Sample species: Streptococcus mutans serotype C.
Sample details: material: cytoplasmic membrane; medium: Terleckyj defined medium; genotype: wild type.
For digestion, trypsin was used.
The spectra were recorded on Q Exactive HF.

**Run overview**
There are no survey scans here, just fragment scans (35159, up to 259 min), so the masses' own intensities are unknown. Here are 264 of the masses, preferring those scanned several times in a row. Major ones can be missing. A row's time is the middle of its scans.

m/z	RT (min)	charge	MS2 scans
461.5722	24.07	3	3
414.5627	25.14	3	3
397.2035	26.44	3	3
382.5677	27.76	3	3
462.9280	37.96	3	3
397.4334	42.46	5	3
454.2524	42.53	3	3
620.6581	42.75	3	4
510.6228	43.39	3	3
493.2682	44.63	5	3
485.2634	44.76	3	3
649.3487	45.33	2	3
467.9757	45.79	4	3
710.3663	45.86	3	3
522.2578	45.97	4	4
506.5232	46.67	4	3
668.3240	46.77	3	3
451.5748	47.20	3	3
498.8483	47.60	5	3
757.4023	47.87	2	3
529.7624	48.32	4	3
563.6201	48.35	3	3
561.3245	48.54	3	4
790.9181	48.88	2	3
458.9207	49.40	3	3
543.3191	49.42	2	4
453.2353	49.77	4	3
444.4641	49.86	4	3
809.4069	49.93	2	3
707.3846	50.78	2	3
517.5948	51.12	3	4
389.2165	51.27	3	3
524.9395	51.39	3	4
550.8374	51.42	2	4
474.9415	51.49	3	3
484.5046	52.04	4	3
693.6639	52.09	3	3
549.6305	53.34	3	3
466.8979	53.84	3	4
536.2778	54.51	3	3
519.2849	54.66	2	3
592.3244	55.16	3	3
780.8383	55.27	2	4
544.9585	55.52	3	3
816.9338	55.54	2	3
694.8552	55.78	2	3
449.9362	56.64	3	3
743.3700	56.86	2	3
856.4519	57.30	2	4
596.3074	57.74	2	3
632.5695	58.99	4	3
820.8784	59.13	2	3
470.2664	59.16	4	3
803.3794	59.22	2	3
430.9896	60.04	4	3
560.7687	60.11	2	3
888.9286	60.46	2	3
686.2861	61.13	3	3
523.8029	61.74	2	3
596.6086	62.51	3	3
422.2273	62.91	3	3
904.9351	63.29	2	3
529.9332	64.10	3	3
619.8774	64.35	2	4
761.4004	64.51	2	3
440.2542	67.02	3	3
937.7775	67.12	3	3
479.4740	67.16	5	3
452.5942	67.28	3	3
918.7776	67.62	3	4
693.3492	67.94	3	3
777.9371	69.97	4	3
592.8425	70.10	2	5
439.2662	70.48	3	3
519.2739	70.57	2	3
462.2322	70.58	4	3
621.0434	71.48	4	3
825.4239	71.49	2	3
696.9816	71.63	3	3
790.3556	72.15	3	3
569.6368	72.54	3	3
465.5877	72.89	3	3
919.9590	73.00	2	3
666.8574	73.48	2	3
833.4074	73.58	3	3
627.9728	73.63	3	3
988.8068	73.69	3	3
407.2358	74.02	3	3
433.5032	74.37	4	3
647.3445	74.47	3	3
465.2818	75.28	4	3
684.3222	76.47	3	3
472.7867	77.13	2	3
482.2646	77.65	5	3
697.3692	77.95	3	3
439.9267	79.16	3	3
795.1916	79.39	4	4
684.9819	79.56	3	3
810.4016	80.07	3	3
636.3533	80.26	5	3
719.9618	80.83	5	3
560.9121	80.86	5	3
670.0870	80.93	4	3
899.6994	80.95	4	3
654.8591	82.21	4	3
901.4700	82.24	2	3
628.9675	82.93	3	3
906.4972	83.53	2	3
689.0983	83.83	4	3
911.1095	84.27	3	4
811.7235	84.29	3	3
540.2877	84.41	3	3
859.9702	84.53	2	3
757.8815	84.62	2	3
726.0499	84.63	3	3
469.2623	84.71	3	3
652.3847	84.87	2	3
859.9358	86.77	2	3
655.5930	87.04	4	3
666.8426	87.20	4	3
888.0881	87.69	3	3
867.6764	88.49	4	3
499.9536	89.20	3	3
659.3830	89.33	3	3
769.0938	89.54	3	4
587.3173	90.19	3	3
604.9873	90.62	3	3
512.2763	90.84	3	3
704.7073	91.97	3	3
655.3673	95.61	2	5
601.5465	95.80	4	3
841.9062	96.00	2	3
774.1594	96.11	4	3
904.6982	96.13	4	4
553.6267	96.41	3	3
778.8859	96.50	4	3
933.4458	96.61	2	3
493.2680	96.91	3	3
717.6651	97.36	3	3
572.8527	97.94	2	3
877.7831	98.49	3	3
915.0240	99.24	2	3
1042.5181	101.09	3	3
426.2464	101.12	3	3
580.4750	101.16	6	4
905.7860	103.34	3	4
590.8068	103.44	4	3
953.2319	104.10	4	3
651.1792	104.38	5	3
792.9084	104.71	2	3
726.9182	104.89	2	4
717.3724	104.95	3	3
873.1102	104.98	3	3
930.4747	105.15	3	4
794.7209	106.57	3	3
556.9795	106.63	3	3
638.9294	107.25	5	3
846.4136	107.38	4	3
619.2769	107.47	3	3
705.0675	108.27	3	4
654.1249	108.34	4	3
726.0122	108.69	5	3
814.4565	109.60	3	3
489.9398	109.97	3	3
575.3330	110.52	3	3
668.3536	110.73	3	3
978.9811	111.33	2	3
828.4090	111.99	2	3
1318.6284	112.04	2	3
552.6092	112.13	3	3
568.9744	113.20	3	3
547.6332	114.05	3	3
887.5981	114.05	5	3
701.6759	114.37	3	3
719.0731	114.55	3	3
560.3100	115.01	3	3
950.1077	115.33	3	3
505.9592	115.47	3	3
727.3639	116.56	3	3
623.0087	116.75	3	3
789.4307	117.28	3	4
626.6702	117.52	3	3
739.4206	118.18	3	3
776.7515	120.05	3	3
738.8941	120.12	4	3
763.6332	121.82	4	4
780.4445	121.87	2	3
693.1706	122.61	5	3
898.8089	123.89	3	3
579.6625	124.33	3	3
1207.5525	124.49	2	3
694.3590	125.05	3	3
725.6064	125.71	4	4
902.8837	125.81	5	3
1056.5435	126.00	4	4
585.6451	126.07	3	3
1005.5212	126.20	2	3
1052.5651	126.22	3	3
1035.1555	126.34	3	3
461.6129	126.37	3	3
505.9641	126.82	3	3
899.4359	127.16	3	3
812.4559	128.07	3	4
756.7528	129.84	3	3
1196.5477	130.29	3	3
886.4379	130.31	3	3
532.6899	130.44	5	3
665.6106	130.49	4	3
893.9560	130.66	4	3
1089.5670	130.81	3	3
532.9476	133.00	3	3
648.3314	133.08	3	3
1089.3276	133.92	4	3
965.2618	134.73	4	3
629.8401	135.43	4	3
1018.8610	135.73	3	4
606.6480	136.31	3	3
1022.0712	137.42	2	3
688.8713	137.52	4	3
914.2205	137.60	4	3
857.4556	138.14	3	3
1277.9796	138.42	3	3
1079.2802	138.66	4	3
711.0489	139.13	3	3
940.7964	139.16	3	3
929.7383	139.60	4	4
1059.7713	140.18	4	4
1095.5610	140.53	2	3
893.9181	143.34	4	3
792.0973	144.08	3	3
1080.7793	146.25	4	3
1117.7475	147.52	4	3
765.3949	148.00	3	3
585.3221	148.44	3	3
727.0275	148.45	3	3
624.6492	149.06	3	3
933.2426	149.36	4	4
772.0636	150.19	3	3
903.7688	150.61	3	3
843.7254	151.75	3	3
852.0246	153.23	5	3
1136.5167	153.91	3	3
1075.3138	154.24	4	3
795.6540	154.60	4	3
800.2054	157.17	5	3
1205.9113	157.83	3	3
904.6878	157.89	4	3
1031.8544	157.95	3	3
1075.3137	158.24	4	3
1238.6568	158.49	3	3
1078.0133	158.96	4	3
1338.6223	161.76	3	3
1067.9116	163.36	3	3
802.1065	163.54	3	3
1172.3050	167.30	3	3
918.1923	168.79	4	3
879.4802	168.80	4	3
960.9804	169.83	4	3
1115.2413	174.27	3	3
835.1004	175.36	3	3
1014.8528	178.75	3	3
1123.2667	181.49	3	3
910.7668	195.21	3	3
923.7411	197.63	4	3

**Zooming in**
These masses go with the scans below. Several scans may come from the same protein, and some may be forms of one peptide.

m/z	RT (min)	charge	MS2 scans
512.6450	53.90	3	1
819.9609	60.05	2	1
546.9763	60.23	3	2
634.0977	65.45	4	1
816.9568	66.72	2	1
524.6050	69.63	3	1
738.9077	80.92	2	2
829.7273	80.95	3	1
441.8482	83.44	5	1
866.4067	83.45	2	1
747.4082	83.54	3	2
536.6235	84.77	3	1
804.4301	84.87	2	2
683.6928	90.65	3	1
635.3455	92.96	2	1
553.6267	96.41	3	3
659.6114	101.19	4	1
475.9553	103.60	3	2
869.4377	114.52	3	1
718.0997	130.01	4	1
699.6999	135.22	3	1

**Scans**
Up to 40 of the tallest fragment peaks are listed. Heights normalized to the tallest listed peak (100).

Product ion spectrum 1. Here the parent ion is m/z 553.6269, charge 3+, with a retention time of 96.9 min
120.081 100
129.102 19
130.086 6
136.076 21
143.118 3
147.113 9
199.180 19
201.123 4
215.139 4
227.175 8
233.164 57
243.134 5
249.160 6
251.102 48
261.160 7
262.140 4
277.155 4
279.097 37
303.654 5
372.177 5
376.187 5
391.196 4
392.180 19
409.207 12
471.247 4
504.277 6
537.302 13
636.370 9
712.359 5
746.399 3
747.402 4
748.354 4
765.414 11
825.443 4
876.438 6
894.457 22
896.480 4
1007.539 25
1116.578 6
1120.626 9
Peak annotations:
m/z 147.11: y1 +K
m/z 262.14: y2 +D
m/z 409.21: y3 +F
m/z 537.30: y4 +K
m/z 636.37: y5 +V
m/z 1007.54: y8 +LEE
m/z 504.28: y8(2+)
m/z 1120.63: y9 +L
m/z 261.16: b2 +FI
m/z 376.19: b3 +D
m/z 765.41: b6 +YLL
m/z 894.46: b7 +E
m/z 129.10: y1-H2O
m/z 130.09: y1-NH3
m/z 391.20: y3-H2O
m/z 392.18: y3-NH3
m/z 747.40: b6-H2O
m/z 233.16: a2
m/z 199.18: int. LL-CO
m/z 215.14: int. LE-CO
m/z 227.18: int. LL
m/z 243.13: int. LE
m/z 249.16: int. YL-CO
m/z 251.10: int. DY-CO
m/z 277.16: int. YL
m/z 279.10: int. DY
m/z 372.18: int. LEE
m/z 471.25: int. LEEV
m/z 120.08: immonium F
m/z 136.08: immonium Y
Best hit: FIDYLLEEVKFDK
ID confidence: 0.99
From: LysR family transcriptional regulator (IGS65_002195, A0AAX1K3G5)

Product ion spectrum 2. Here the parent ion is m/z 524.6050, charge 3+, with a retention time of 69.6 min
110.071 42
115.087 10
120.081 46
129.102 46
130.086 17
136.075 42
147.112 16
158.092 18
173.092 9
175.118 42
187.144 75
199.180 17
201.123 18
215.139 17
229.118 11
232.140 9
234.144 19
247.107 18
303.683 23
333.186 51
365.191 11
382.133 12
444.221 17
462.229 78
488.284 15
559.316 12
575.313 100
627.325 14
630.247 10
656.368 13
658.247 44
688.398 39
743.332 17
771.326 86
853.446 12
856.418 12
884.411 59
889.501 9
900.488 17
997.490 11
Peak annotations:
m/z 175.12: y1 +R
m/z 232.14: y2 +G
m/z 333.19: y3 +T
m/z 462.23: y4 +E
m/z 575.31: y5 +L
m/z 688.40: y6 +I
m/z 658.25: b5
m/z 771.33: b6 +L
m/z 884.41: b7 +I
m/z 997.49: b8 +I
m/z 158.09: y1-NH3
m/z 444.22: y4-H2O
m/z 630.25: a5
m/z 743.33: a6
m/z 856.42: a7
m/z 382.13: int. EDH
m/z 110.07: immonium H
m/z 120.08: immonium F
Best hit: FEDHELIILETGR
ID confidence: 0.99
From: Ribonuclease J (rnj, A0AAX1K353)

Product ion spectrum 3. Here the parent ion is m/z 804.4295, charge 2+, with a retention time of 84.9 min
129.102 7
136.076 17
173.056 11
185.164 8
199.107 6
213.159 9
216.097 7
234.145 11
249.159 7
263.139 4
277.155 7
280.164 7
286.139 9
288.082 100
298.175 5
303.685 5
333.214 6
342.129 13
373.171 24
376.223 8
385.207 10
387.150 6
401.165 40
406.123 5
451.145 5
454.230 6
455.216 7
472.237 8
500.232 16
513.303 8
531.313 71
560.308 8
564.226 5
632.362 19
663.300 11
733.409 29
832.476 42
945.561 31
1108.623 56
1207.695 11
Peak annotations:
m/z 234.15: y2 +SK
m/z 333.21: y3 +V
m/z 531.31: y5 +PT
m/z 632.36: y6 +T
m/z 733.41: y7 +T
m/z 832.48: y8 +V
m/z 945.56: y9 +I
m/z 1108.62: y10 +Y
m/z 1207.70: y11 +V
m/z 173.06: b2 +DG
m/z 288.08: b3 +D
m/z 401.17: b4 +L
m/z 500.23: b5 +V
m/z 663.30: b6 +Y
m/z 129.10: y1-H2O
m/z 513.30: y5-H2O
m/z 373.17: a4
m/z 472.24: a5
m/z 185.16: int. LV-CO
m/z 199.11: int. TP
m/z 213.16: int. LV
m/z 249.16: int. YI-CO
m/z 263.14: int. VY
m/z 277.16: int. YI
m/z 280.16: int. PTV-H2O
m/z 286.14: int. GDL
m/z 298.18: int. PTV
m/z 376.22: int. LVY
m/z 385.21: int. GDLV
m/z 136.08: immonium Y
Best hit: DGDLVYIVTTPTVSK
ID confidence: 0.99
From: Ribonuclease J (rnj, A0AAX1K353)

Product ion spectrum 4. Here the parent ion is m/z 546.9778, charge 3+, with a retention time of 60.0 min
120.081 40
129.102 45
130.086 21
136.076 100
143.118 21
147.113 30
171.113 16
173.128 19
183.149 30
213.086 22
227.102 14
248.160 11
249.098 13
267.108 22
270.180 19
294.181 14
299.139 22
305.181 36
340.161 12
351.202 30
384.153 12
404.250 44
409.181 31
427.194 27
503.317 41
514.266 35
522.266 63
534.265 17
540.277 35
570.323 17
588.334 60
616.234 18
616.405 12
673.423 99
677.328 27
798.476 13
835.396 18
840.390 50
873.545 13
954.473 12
Peak annotations:
m/z 147.11: y1 +K
m/z 248.16: y2 +T
m/z 305.18: y3 +G
m/z 404.25: y4 +V
m/z 503.32: y5 +V
m/z 616.41: y6 +I
m/z 673.42: y7 +G
m/z 873.55: y9 +SL
m/z 340.16: b3 +TTH
m/z 427.19: b4 +S
m/z 540.28: b5 +I
m/z 129.10: y1-H2O
m/z 130.09: y1-NH3
m/z 409.18: b4-H2O
m/z 522.27: b5-H2O
m/z 835.40: b8-H2O
m/z 143.12: int. LG-CO
m/z 171.11: int. LG
m/z 227.10: int. PE
m/z 270.18: int. GIV
Best hit: TTHSIPESLGIVVGTK
ID confidence: 0.90
From: Ribonuclease J (rnj, A0AAX1K353)
Likely interfering peptide: KLTSSAPIYYYGFK (3+, m/z 546.62): y2 294.18, y3 351.20, y4 514.27, b6 588.33, y5 677.33, b8 798.48, y6 840.39

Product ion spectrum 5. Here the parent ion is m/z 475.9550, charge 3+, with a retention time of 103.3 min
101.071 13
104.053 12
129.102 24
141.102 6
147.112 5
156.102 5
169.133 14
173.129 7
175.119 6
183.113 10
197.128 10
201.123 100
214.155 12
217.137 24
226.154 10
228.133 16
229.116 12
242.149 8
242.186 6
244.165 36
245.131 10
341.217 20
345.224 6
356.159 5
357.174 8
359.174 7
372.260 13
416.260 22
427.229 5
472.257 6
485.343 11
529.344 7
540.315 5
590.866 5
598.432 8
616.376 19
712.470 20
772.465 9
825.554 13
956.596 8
Peak annotations:
m/z 147.11: y1 +K
m/z 244.17: y2 +P
m/z 372.26: y3 +K
m/z 485.34: y4 +L
m/z 598.43: y5 +L
m/z 712.47: y6 +N
m/z 825.55: y7 +I
m/z 956.60: y8 +M
m/z 229.12: b2 +DL
m/z 357.17: b3 +Q
m/z 129.10: y1-H2O
m/z 226.15: y2-H2O
m/z 201.12: a2
m/z 214.16: int. LQ-CO
m/z 217.14: int. LM-CO
m/z 228.13: int. IN
m/z 242.15: int. LQ
m/z 242.19: int. LK
m/z 245.13: int. LM
m/z 341.22: int. INL
m/z 359.17: int. MIN
m/z 472.26: int. LMIN
m/z 101.07: immonium Q
m/z 104.05: immonium M
Best hit: DLQLMINLLKPK
ID confidence: 0.99
From: Ribonuclease J (rnj, A0AAX1K353)

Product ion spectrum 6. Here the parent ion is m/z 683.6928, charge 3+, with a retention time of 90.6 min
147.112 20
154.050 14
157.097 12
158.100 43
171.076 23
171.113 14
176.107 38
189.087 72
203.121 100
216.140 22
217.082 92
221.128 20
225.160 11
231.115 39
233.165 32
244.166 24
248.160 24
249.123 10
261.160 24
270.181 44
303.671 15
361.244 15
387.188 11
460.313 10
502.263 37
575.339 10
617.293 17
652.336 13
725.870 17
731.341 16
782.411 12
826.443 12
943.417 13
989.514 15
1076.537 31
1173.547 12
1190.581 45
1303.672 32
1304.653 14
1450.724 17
Peak annotations:
m/z 147.11: y1 +K
m/z 248.16: y2 +T
m/z 361.24: y3 +L
m/z 460.31: y4 +V
m/z 575.34: y5 +D
m/z 826.44: y7 +NH
m/z 989.51: y8 +Y
m/z 1076.54: y9 +S
m/z 1190.58: y10 +N
m/z 1303.67: y11 +L
m/z 652.34: y11(2+)
m/z 1450.72: y12 +F
m/z 725.87: y12(2+)
m/z 782.41: y13(2+) +L
m/z 217.08: b2 +SE
m/z 387.19: b4 +IG
m/z 1173.55: y10-NH3
m/z 189.09: a2
m/z 157.10: int. GV
m/z 171.11: int. IG
m/z 233.17: int. LF-CO
m/z 261.16: int. LF
m/z 270.18: int. IGV
Best hit: SEIGVLFLNSYNHDVLTK
ID confidence: 0.99
From: LysR family transcriptional regulator (IGS65_002195, A0AAX1K3G5)

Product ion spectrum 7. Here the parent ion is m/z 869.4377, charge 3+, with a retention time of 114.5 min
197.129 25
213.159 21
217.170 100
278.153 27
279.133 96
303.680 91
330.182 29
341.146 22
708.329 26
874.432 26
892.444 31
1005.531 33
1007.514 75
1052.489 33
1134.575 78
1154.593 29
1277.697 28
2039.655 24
Peak annotations:
m/z 278.15: y2 +MK
m/z 1007.51: y8
m/z 1154.59: y9 +F
m/z 708.33: b7
m/z 892.44: b9 +LA
m/z 1005.53: b10 +L
m/z 1134.58: b11 +E
m/z 874.43: b9-H2O
m/z 341.15: int. PEN
Best hit: ELAAHADLALEIGM[Oxidation]FPENIYIMK as its M+1 isotope
ID confidence: 0.90
From: Ribonuclease J (rnj, A0AAX1K353)

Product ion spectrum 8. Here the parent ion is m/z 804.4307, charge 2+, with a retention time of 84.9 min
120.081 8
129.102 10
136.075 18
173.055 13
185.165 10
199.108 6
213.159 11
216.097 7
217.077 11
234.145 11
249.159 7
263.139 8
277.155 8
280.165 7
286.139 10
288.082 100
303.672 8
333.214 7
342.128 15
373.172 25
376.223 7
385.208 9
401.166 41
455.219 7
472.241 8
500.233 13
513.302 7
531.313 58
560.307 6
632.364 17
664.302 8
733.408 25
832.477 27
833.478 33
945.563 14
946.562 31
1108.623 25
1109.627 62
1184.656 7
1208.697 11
Same precursor as scan 3 and at about the same time. Recurring here: that scan's y2, y3, y5, y6, y7, y8, y9 and y10.
Peak annotations:
m/z 234.15: y2 +SK
m/z 333.21: y3 +V
m/z 531.31: y5 +PT
m/z 632.36: y6 +T
m/z 733.41: y7 +T
m/z 832.48: y8 +V
m/z 945.56: y9 +I
m/z 1108.62: y10 +Y
m/z 173.06: b2 +DG
m/z 288.08: b3 +D
m/z 401.17: b4 +L
m/z 500.23: b5 +V
m/z 129.10: y1-H2O
m/z 513.30: y5-H2O
m/z 373.17: a4
m/z 472.24: a5
m/z 185.17: int. LV-CO
m/z 199.11: int. TP
m/z 213.16: int. LV
m/z 249.16: int. YI-CO
m/z 263.14: int. VY
m/z 277.16: int. YI
m/z 286.14: int. GDL
m/z 376.22: int. LVY
m/z 385.21: int. GDLV
m/z 136.08: immonium Y
Best hit: DGDLVYIVTTPTVSK
ID confidence: 0.99
From: Ribonuclease J (rnj, A0AAX1K353)

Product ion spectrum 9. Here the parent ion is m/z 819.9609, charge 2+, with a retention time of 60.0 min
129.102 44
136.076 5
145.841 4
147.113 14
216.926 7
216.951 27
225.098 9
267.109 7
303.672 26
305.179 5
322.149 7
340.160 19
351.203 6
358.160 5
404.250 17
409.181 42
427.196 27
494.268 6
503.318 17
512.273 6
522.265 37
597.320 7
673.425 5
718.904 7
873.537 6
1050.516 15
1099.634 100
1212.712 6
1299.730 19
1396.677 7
Same neutral mass as scan 4, at another charge and at about the same time. The peaks in common include scan 4's b3, b4, y1, y3, y4, y5, y7 and y9.
Peak annotations:
m/z 147.11: y1 +K
m/z 305.18: y3 +GT
m/z 404.25: y4 +V
m/z 503.32: y5 +V
m/z 673.43: y7 +GI
m/z 873.54: y9 +SL
m/z 1099.63: y11 +PE
m/z 1212.71: y12 +I
m/z 1299.73: y13 +S
m/z 718.90: y14(2+) +H
m/z 340.16: b3 +TTH
m/z 427.20: b4 +S
m/z 129.10: y1-H2O
m/z 322.15: b3-H2O
m/z 409.18: b4-H2O
m/z 522.27: b5-H2O
m/z 225.10: int. HS
m/z 597.32: int. PESLGI
Best hit: TTHSIPESLGIVVGTK
ID confidence: 0.90
From: Ribonuclease J (rnj, A0AAX1K353)

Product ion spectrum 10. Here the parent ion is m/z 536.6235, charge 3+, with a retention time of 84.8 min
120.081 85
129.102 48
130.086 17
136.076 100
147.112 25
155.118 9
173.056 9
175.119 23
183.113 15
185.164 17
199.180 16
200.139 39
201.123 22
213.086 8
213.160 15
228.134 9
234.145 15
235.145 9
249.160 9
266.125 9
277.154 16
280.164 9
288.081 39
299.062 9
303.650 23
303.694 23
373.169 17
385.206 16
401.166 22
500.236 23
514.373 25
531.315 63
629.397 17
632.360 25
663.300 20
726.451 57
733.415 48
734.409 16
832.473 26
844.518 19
Same neutral mass as scan 8, at another charge and at about the same time. Shared peaks include scan 8's b3, b4, b5, y2, y5, y6, y7 and y8.
Peak annotations:
m/z 147.11: y1 +K
m/z 234.15: y2 +S
m/z 531.32: y5 +PTV
m/z 632.36: y6 +T
m/z 733.42: y7 +T
m/z 832.47: y8 +V
m/z 173.06: b2 +DG
m/z 288.08: b3 +D
m/z 401.17: b4 +L
m/z 500.24: b5 +V
m/z 663.30: b6 +Y
m/z 129.10: y1-H2O
m/z 130.09: y1-NH3
m/z 373.17: a4
m/z 183.11: int. VT-H2O
m/z 185.16: int. LV-CO
m/z 201.12: int. VT
m/z 213.16: int. LV
m/z 249.16: int. YI-CO
m/z 277.15: int. YI
m/z 385.21: int. GDLV
m/z 136.08: immonium Y
Best hit: DGDLVYIVTTPTVSK
ID confidence: 0.99
From: Ribonuclease J (rnj, A0AAX1K353)

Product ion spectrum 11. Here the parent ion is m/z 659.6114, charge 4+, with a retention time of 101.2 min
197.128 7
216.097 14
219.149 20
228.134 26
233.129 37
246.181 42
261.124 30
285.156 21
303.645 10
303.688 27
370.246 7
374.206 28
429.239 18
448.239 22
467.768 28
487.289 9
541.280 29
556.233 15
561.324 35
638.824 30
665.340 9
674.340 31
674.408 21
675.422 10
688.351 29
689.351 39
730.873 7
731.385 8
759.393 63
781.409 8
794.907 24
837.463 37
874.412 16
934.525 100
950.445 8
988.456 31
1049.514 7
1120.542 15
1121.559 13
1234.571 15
Peak annotations:
m/z 246.18: y2 +VK
m/z 448.24: y4 +SD
m/z 561.32: y5 +L
m/z 674.41: y6 +L
m/z 837.46: y7 +Y
m/z 934.53: y8 +P
m/z 467.77: y8(2+)
m/z 228.13: b2 +VQ
m/z 285.16: b3 +G
m/z 638.82: b12(2+)
m/z 674.34: b13(2+) +A
m/z 759.39: b15(2+) +IG
m/z 794.91: b16(2+) +A
m/z 665.34: b13-H2O(2+)
m/z 233.13: int. PY-CO
m/z 261.12: int. PY
m/z 374.21: int. LPY
m/z 487.29: int. LPYL
m/z 689.35: int. PYLLSD
Best hit: VQGIFLTHGHADAIGALPYLLSDVK
ID confidence: 0.99
From: Ribonuclease J (rnj, A0AAX1K353)
Likely interfering peptide: ESKNDPELGKYWASLGDGIFVNDAFGTAHR (5+, m/z 659.72): y5 541.28, y6 688.35, y8 874.41, y9 988.46

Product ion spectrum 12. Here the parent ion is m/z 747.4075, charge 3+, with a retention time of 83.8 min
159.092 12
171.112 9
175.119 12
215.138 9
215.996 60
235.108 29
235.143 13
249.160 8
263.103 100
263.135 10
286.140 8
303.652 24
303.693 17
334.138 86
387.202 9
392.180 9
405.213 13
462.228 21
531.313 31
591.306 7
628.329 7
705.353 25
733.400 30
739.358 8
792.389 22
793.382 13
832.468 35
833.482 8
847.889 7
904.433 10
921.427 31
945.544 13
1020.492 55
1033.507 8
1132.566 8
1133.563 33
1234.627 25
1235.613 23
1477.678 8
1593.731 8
Relative to scan 10, the neutral mass is about 632.35 Da heavier. The peaks in common include scan 10's y5, y7 and y8. Shifted by that mass: that scan's b4 to 1033.51 (b9 here), b5 to 1132.57 (b10 here).
Peak annotations:
m/z 531.31: y5
m/z 733.40: y7 +TT
m/z 832.47: y8 +V
m/z 945.54: y9 +I
m/z 263.14: b2 +YV
m/z 392.18: b3 +E
m/z 1033.51: b9
m/z 1132.57: b10 +V
m/z 235.14: a2
Best hit: YVEIKDGDLVYIVTTPTVSK
ID confidence: 0.90
From: Ribonuclease J (rnj, A0AAX1K353)

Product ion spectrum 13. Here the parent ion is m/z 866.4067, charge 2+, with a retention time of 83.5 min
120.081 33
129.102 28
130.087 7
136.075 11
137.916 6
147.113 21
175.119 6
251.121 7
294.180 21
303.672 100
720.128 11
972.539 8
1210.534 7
Peak annotations:
m/z 147.11: y1 +K
m/z 294.18: y2 +F
m/z 972.54: y8
m/z 129.10: y1-H2O
m/z 130.09: y1-NH3
m/z 251.12: a2
m/z 120.08: immonium F
m/z 136.08: immonium Y
Best hit: MFDDNHLTYTSLFK
ID confidence: 0.60
Runners-up: other 0.40
From: LysR family transcriptional regulator (IGS65_002195, A0AAX1K3G5), if the peptide is right

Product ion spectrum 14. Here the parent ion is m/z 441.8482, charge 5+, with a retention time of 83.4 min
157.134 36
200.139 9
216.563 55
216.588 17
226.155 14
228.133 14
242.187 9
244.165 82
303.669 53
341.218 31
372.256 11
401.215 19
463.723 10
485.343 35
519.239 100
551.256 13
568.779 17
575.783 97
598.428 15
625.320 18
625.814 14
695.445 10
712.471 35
Against scan 5, this peptide measures about 779.36 Da heavier. Recurring here: scan 5's y2, y3, y4, y5 and y6.
Peak annotations:
m/z 244.17: y2 +PK
m/z 372.26: y3 +K
m/z 485.34: y4 +L
m/z 598.43: y5 +L
m/z 712.47: y6 +N
m/z 568.78: b11(2+)
m/z 625.32: b12(2+) +L
m/z 226.16: y2-H2O
m/z 695.45: y6-NH3
m/z 341.22: int. INL
Best hit: VSGHAN[Deamidated]GRDLQLMINLLKPK
ID confidence: 0.85
Runners-up: VSGHANGRDLQ[Deamidated]LMINLLKPK 0.05
From: Ribonuclease J (rnj, A0AAX1K353)

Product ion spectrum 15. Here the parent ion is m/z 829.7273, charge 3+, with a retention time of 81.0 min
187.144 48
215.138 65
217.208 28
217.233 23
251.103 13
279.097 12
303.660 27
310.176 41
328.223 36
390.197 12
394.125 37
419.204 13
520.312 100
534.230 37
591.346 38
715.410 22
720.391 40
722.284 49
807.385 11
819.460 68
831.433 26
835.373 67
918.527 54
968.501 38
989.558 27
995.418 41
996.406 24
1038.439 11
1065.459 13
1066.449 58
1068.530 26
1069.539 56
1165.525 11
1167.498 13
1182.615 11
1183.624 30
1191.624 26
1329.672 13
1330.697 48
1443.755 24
Peak annotations: no assignments
Best hit: unassigned

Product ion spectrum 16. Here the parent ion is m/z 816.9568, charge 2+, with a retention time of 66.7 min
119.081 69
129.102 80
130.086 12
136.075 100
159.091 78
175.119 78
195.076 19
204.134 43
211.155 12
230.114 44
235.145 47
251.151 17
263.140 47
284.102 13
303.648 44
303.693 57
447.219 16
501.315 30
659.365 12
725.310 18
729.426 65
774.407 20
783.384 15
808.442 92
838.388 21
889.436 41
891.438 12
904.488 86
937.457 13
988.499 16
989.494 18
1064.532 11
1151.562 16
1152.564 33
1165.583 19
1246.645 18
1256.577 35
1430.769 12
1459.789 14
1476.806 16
Peak annotations:
m/z 175.12: y1 +R
m/z 501.32: y4 +NIV
m/z 729.43: y6 +VE
m/z 1064.53: y9 +GYD
m/z 1165.58: y10 +T
m/z 1476.81: y13 +VVL
m/z 904.49: b8
m/z 1246.65: b11 +VEN
m/z 1459.79: y13-NH3
m/z 808.44: p-NH3(2+)
m/z 136.08: immonium Y
Best hit: RVVLTGYDVENIVR
ID confidence: 0.99
From: Ribonuclease J (rnj, A0AAX1K353)

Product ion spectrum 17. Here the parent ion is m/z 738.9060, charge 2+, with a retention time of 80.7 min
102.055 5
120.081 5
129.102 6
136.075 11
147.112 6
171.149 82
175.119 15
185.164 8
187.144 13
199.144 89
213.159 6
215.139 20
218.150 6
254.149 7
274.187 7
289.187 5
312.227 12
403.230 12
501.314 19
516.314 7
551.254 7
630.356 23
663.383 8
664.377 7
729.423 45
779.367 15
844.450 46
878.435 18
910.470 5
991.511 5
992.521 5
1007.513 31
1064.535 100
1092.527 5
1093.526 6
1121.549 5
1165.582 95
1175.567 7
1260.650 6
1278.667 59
Compared with scan 16, the neutral mass is about 156.10 Da lighter. The peaks in common include that scan's y1, y4, y6, y9 and y10.
Peak annotations:
m/z 175.12: y1 +R
m/z 274.19: y2 +V
m/z 501.31: y4 +NI
m/z 630.36: y5 +E
m/z 729.42: y6 +V
m/z 844.45: y7 +D
m/z 1007.51: y8 +Y
m/z 1064.54: y9 +G
m/z 1165.58: y10 +T
m/z 1278.67: y11 +L
m/z 199.14: b2 +VV
m/z 312.23: b3 +L
m/z 1260.65: y11-H2O
m/z 171.15: a2
m/z 185.16: int. VL-CO
m/z 187.14: int. LT-CO
m/z 213.16: int. VL
m/z 215.14: int. LT
m/z 102.06: immonium E
m/z 136.08: immonium Y
Best hit: VVLTGYDVENIVR
ID confidence: 0.99
From: Ribonuclease J (rnj, A0AAX1K353)

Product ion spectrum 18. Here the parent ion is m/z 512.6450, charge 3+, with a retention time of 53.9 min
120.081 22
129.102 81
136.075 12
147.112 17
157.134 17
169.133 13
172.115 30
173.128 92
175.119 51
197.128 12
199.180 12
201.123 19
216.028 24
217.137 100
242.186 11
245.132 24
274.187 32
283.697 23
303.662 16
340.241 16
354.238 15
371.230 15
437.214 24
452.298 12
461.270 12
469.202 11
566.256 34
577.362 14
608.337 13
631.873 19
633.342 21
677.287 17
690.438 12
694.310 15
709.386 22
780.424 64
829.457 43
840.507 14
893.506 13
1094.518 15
Peak annotations:
m/z 175.12: y1 +R
m/z 274.19: y2 +V
m/z 633.34: y5 +VME
m/z 829.46: y7 +PV
m/z 354.24: b6(2+)
m/z 452.30: b8(2+) +PV
m/z 631.87: b11(2+) +VME
m/z 577.36: b5-NH3
m/z 690.44: b6-NH3
Best hit: RRPAILPVVMEVR
ID confidence: 0.90
From: Ribonuclease J (rnj, A0AAX1K353)

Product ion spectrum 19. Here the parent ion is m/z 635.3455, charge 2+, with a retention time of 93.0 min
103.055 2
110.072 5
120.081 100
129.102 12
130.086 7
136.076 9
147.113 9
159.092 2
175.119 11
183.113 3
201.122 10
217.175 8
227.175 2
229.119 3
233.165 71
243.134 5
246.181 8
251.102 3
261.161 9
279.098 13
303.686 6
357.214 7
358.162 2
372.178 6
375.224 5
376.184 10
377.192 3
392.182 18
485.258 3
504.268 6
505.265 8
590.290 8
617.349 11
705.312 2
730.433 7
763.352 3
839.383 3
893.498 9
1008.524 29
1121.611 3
Peak annotations:
m/z 147.11: y1 +K
m/z 246.18: y2 +V
m/z 375.22: y3 +E
m/z 504.27: y4 +E
m/z 617.35: y5 +L
m/z 730.43: y6 +L
m/z 893.50: y7 +Y
m/z 1008.52: y8 +D
m/z 1121.61: y9 +I
m/z 261.16: b2 +FI
m/z 376.18: b3 +D
m/z 129.10: y1-H2O
m/z 130.09: y1-NH3
m/z 357.21: y3-H2O
m/z 233.17: a2
m/z 201.12: int. ID-CO
m/z 227.18: int. LL
m/z 229.12: int. ID
m/z 243.13: int. LE
m/z 251.10: int. DY-CO
m/z 279.10: int. DY
m/z 358.16: int. EEV
m/z 372.18: int. LEE
m/z 392.18: int. IDY
m/z 485.26: int. LLEE
m/z 505.27: int. IDYL
m/z 120.08: immonium F
m/z 136.08: immonium Y
Best hit: FIDYLLEEVK as its M+1 isotope
ID confidence: 0.99
From: LysR family transcriptional regulator (IGS65_002195, A0AAX1K3G5)

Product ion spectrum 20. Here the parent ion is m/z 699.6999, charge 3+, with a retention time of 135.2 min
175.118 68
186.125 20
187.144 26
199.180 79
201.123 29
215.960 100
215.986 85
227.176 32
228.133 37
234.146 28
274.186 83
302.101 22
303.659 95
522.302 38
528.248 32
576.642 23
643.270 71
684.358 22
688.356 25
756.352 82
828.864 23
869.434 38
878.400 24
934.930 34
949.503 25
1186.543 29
Peak annotations: no assignments
Best hit: unidentified

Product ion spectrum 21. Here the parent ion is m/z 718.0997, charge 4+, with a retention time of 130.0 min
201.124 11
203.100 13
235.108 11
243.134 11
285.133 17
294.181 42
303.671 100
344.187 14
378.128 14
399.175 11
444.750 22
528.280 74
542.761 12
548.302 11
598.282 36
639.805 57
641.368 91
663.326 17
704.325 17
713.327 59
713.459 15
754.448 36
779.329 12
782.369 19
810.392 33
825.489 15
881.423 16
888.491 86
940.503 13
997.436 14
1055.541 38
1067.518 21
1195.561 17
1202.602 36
Peak annotations:
m/z 294.18: y2 +FK
m/z 528.28: y4 +SF
m/z 641.37: y5 +I
m/z 754.45: y6 +I
m/z 825.49: y7 +A
m/z 940.50: y8 +D
m/z 1055.54: y9 +D
m/z 1202.60: y10 +F
m/z 285.13: b2 +FH
m/z 399.18: b3 +N
m/z 782.37: b6 +FHV
m/z 1067.52: b9 +VDA
m/z 1195.56: b10 +Q
m/z 598.28: b10(2+)
m/z 713.33: b12(2+) +TE
m/z 810.39: b21(3+)
m/z 639.81: b11-H2O(2+)
m/z 704.33: b12-H2O(2+)
m/z 201.12: int. IS
m/z 235.11: int. SF
m/z 243.13: int. EI
m/z 378.13: int. FDD
Best hit: FHNFHVVDAQTEIEFDDAIISFFK
ID confidence: 0.99
From: Ribonuclease J (rnj, A0AAX1K353)

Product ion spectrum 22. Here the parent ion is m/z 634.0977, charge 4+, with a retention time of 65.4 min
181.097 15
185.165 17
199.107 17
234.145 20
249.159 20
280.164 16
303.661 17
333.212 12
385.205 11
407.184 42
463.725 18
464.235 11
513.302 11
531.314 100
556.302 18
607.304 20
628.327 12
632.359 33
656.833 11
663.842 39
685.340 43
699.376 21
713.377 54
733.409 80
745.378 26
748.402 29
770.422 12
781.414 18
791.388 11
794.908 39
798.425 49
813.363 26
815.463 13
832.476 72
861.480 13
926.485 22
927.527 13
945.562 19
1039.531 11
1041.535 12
Relative to scan 12, the neutral mass is about 293.16 Da heavier. Shared peaks include that scan's y5, y7, y8 and y9. Moved by the same mass: scan 12's b2 to 556.30 (b4 here), b3 to 685.34 (b5 here).
Peak annotations:
m/z 234.15: y2 +SK
m/z 333.21: y3 +V
m/z 531.31: y5 +PT
m/z 632.36: y6 +T
m/z 733.41: y7 +T
m/z 832.48: y8 +V
m/z 945.56: y9 +I
m/z 556.30: b4
m/z 685.34: b5 +E
m/z 798.43: b6 +I
m/z 607.30: b10(2+)
m/z 663.84: b11(2+) +L
m/z 713.38: b12(2+) +V
m/z 794.91: b13(2+) +Y
m/z 513.30: y5-H2O
m/z 181.10: int. TP-H2O
m/z 199.11: int. TP
m/z 385.21: int. GDLV
Best hit: HRYVEIKDGDLVYIVTTPTVSK
ID confidence: 0.99
From: Ribonuclease J (rnj, A0AAX1K353)

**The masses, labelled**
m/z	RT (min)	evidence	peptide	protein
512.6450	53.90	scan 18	RRPAILPVVMEVR	rnj
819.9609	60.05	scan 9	TTHSIPESLGIVVGTK	rnj
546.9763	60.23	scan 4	TTHSIPESLGIVVGTK	rnj
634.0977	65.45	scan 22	HRYVEIKDGDLVYIVTTPTVSK	rnj
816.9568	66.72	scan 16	RVVLTGYDVENIVR	rnj
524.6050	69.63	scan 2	FEDHELIILETGR	rnj
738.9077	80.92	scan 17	VVLTGYDVENIVR	rnj
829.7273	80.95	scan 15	unassigned	-
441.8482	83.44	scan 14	VSGHAN[Deamidated]GRDLQLMINLLKPK	rnj
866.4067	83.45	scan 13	MFDDNHLTYTSLFK (uncertain)	LysR family transcriptional regulator (A0AAX1K3G5), if the peptide is right
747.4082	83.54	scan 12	YVEIKDGDLVYIVTTPTVSK	rnj
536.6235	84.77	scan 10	DGDLVYIVTTPTVSK	rnj
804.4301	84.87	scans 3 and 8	DGDLVYIVTTPTVSK	rnj
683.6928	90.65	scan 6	SEIGVLFLNSYNHDVLTK	LysR family transcriptional regulator (A0AAX1K3G5)
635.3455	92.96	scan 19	FIDYLLEEVK as its M+1 isotope	LysR family transcriptional regulator (A0AAX1K3G5)
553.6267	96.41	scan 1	FIDYLLEEVKFDK	LysR family transcriptional regulator (A0AAX1K3G5)
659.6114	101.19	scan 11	VQGIFLTHGHADAIGALPYLLSDVK	rnj
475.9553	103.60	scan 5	DLQLMINLLKPK	rnj
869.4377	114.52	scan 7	ELAAHADLALEIGM[Oxidation]FPENIYIMK as its M+1 isotope	rnj
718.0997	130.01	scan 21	FHNFHVVDAQTEIEFDDAIISFFK	rnj
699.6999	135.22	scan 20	unassigned	-

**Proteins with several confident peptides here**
- Scans 1, 6 and 19: 3 peptides of LysR family transcriptional regulator (IGS65_002195, A0AAX1K3G5). These scans cover residues 139-156 and 290-302 of its 302 residues. Scan 13 may belong here too.
- Scans 2, 3, 4, 5, 7, 8, 9, 10, 11, 12, 14, 16, 17, 18, 21 and 22: 13 peptides of Ribonuclease J (rnj, A0AAX1K353). These scans cover residues 62-86, 112-151, 248-261, 286-298, 314-335, 362-381, 392-414 and 542-554 of its 554 residues.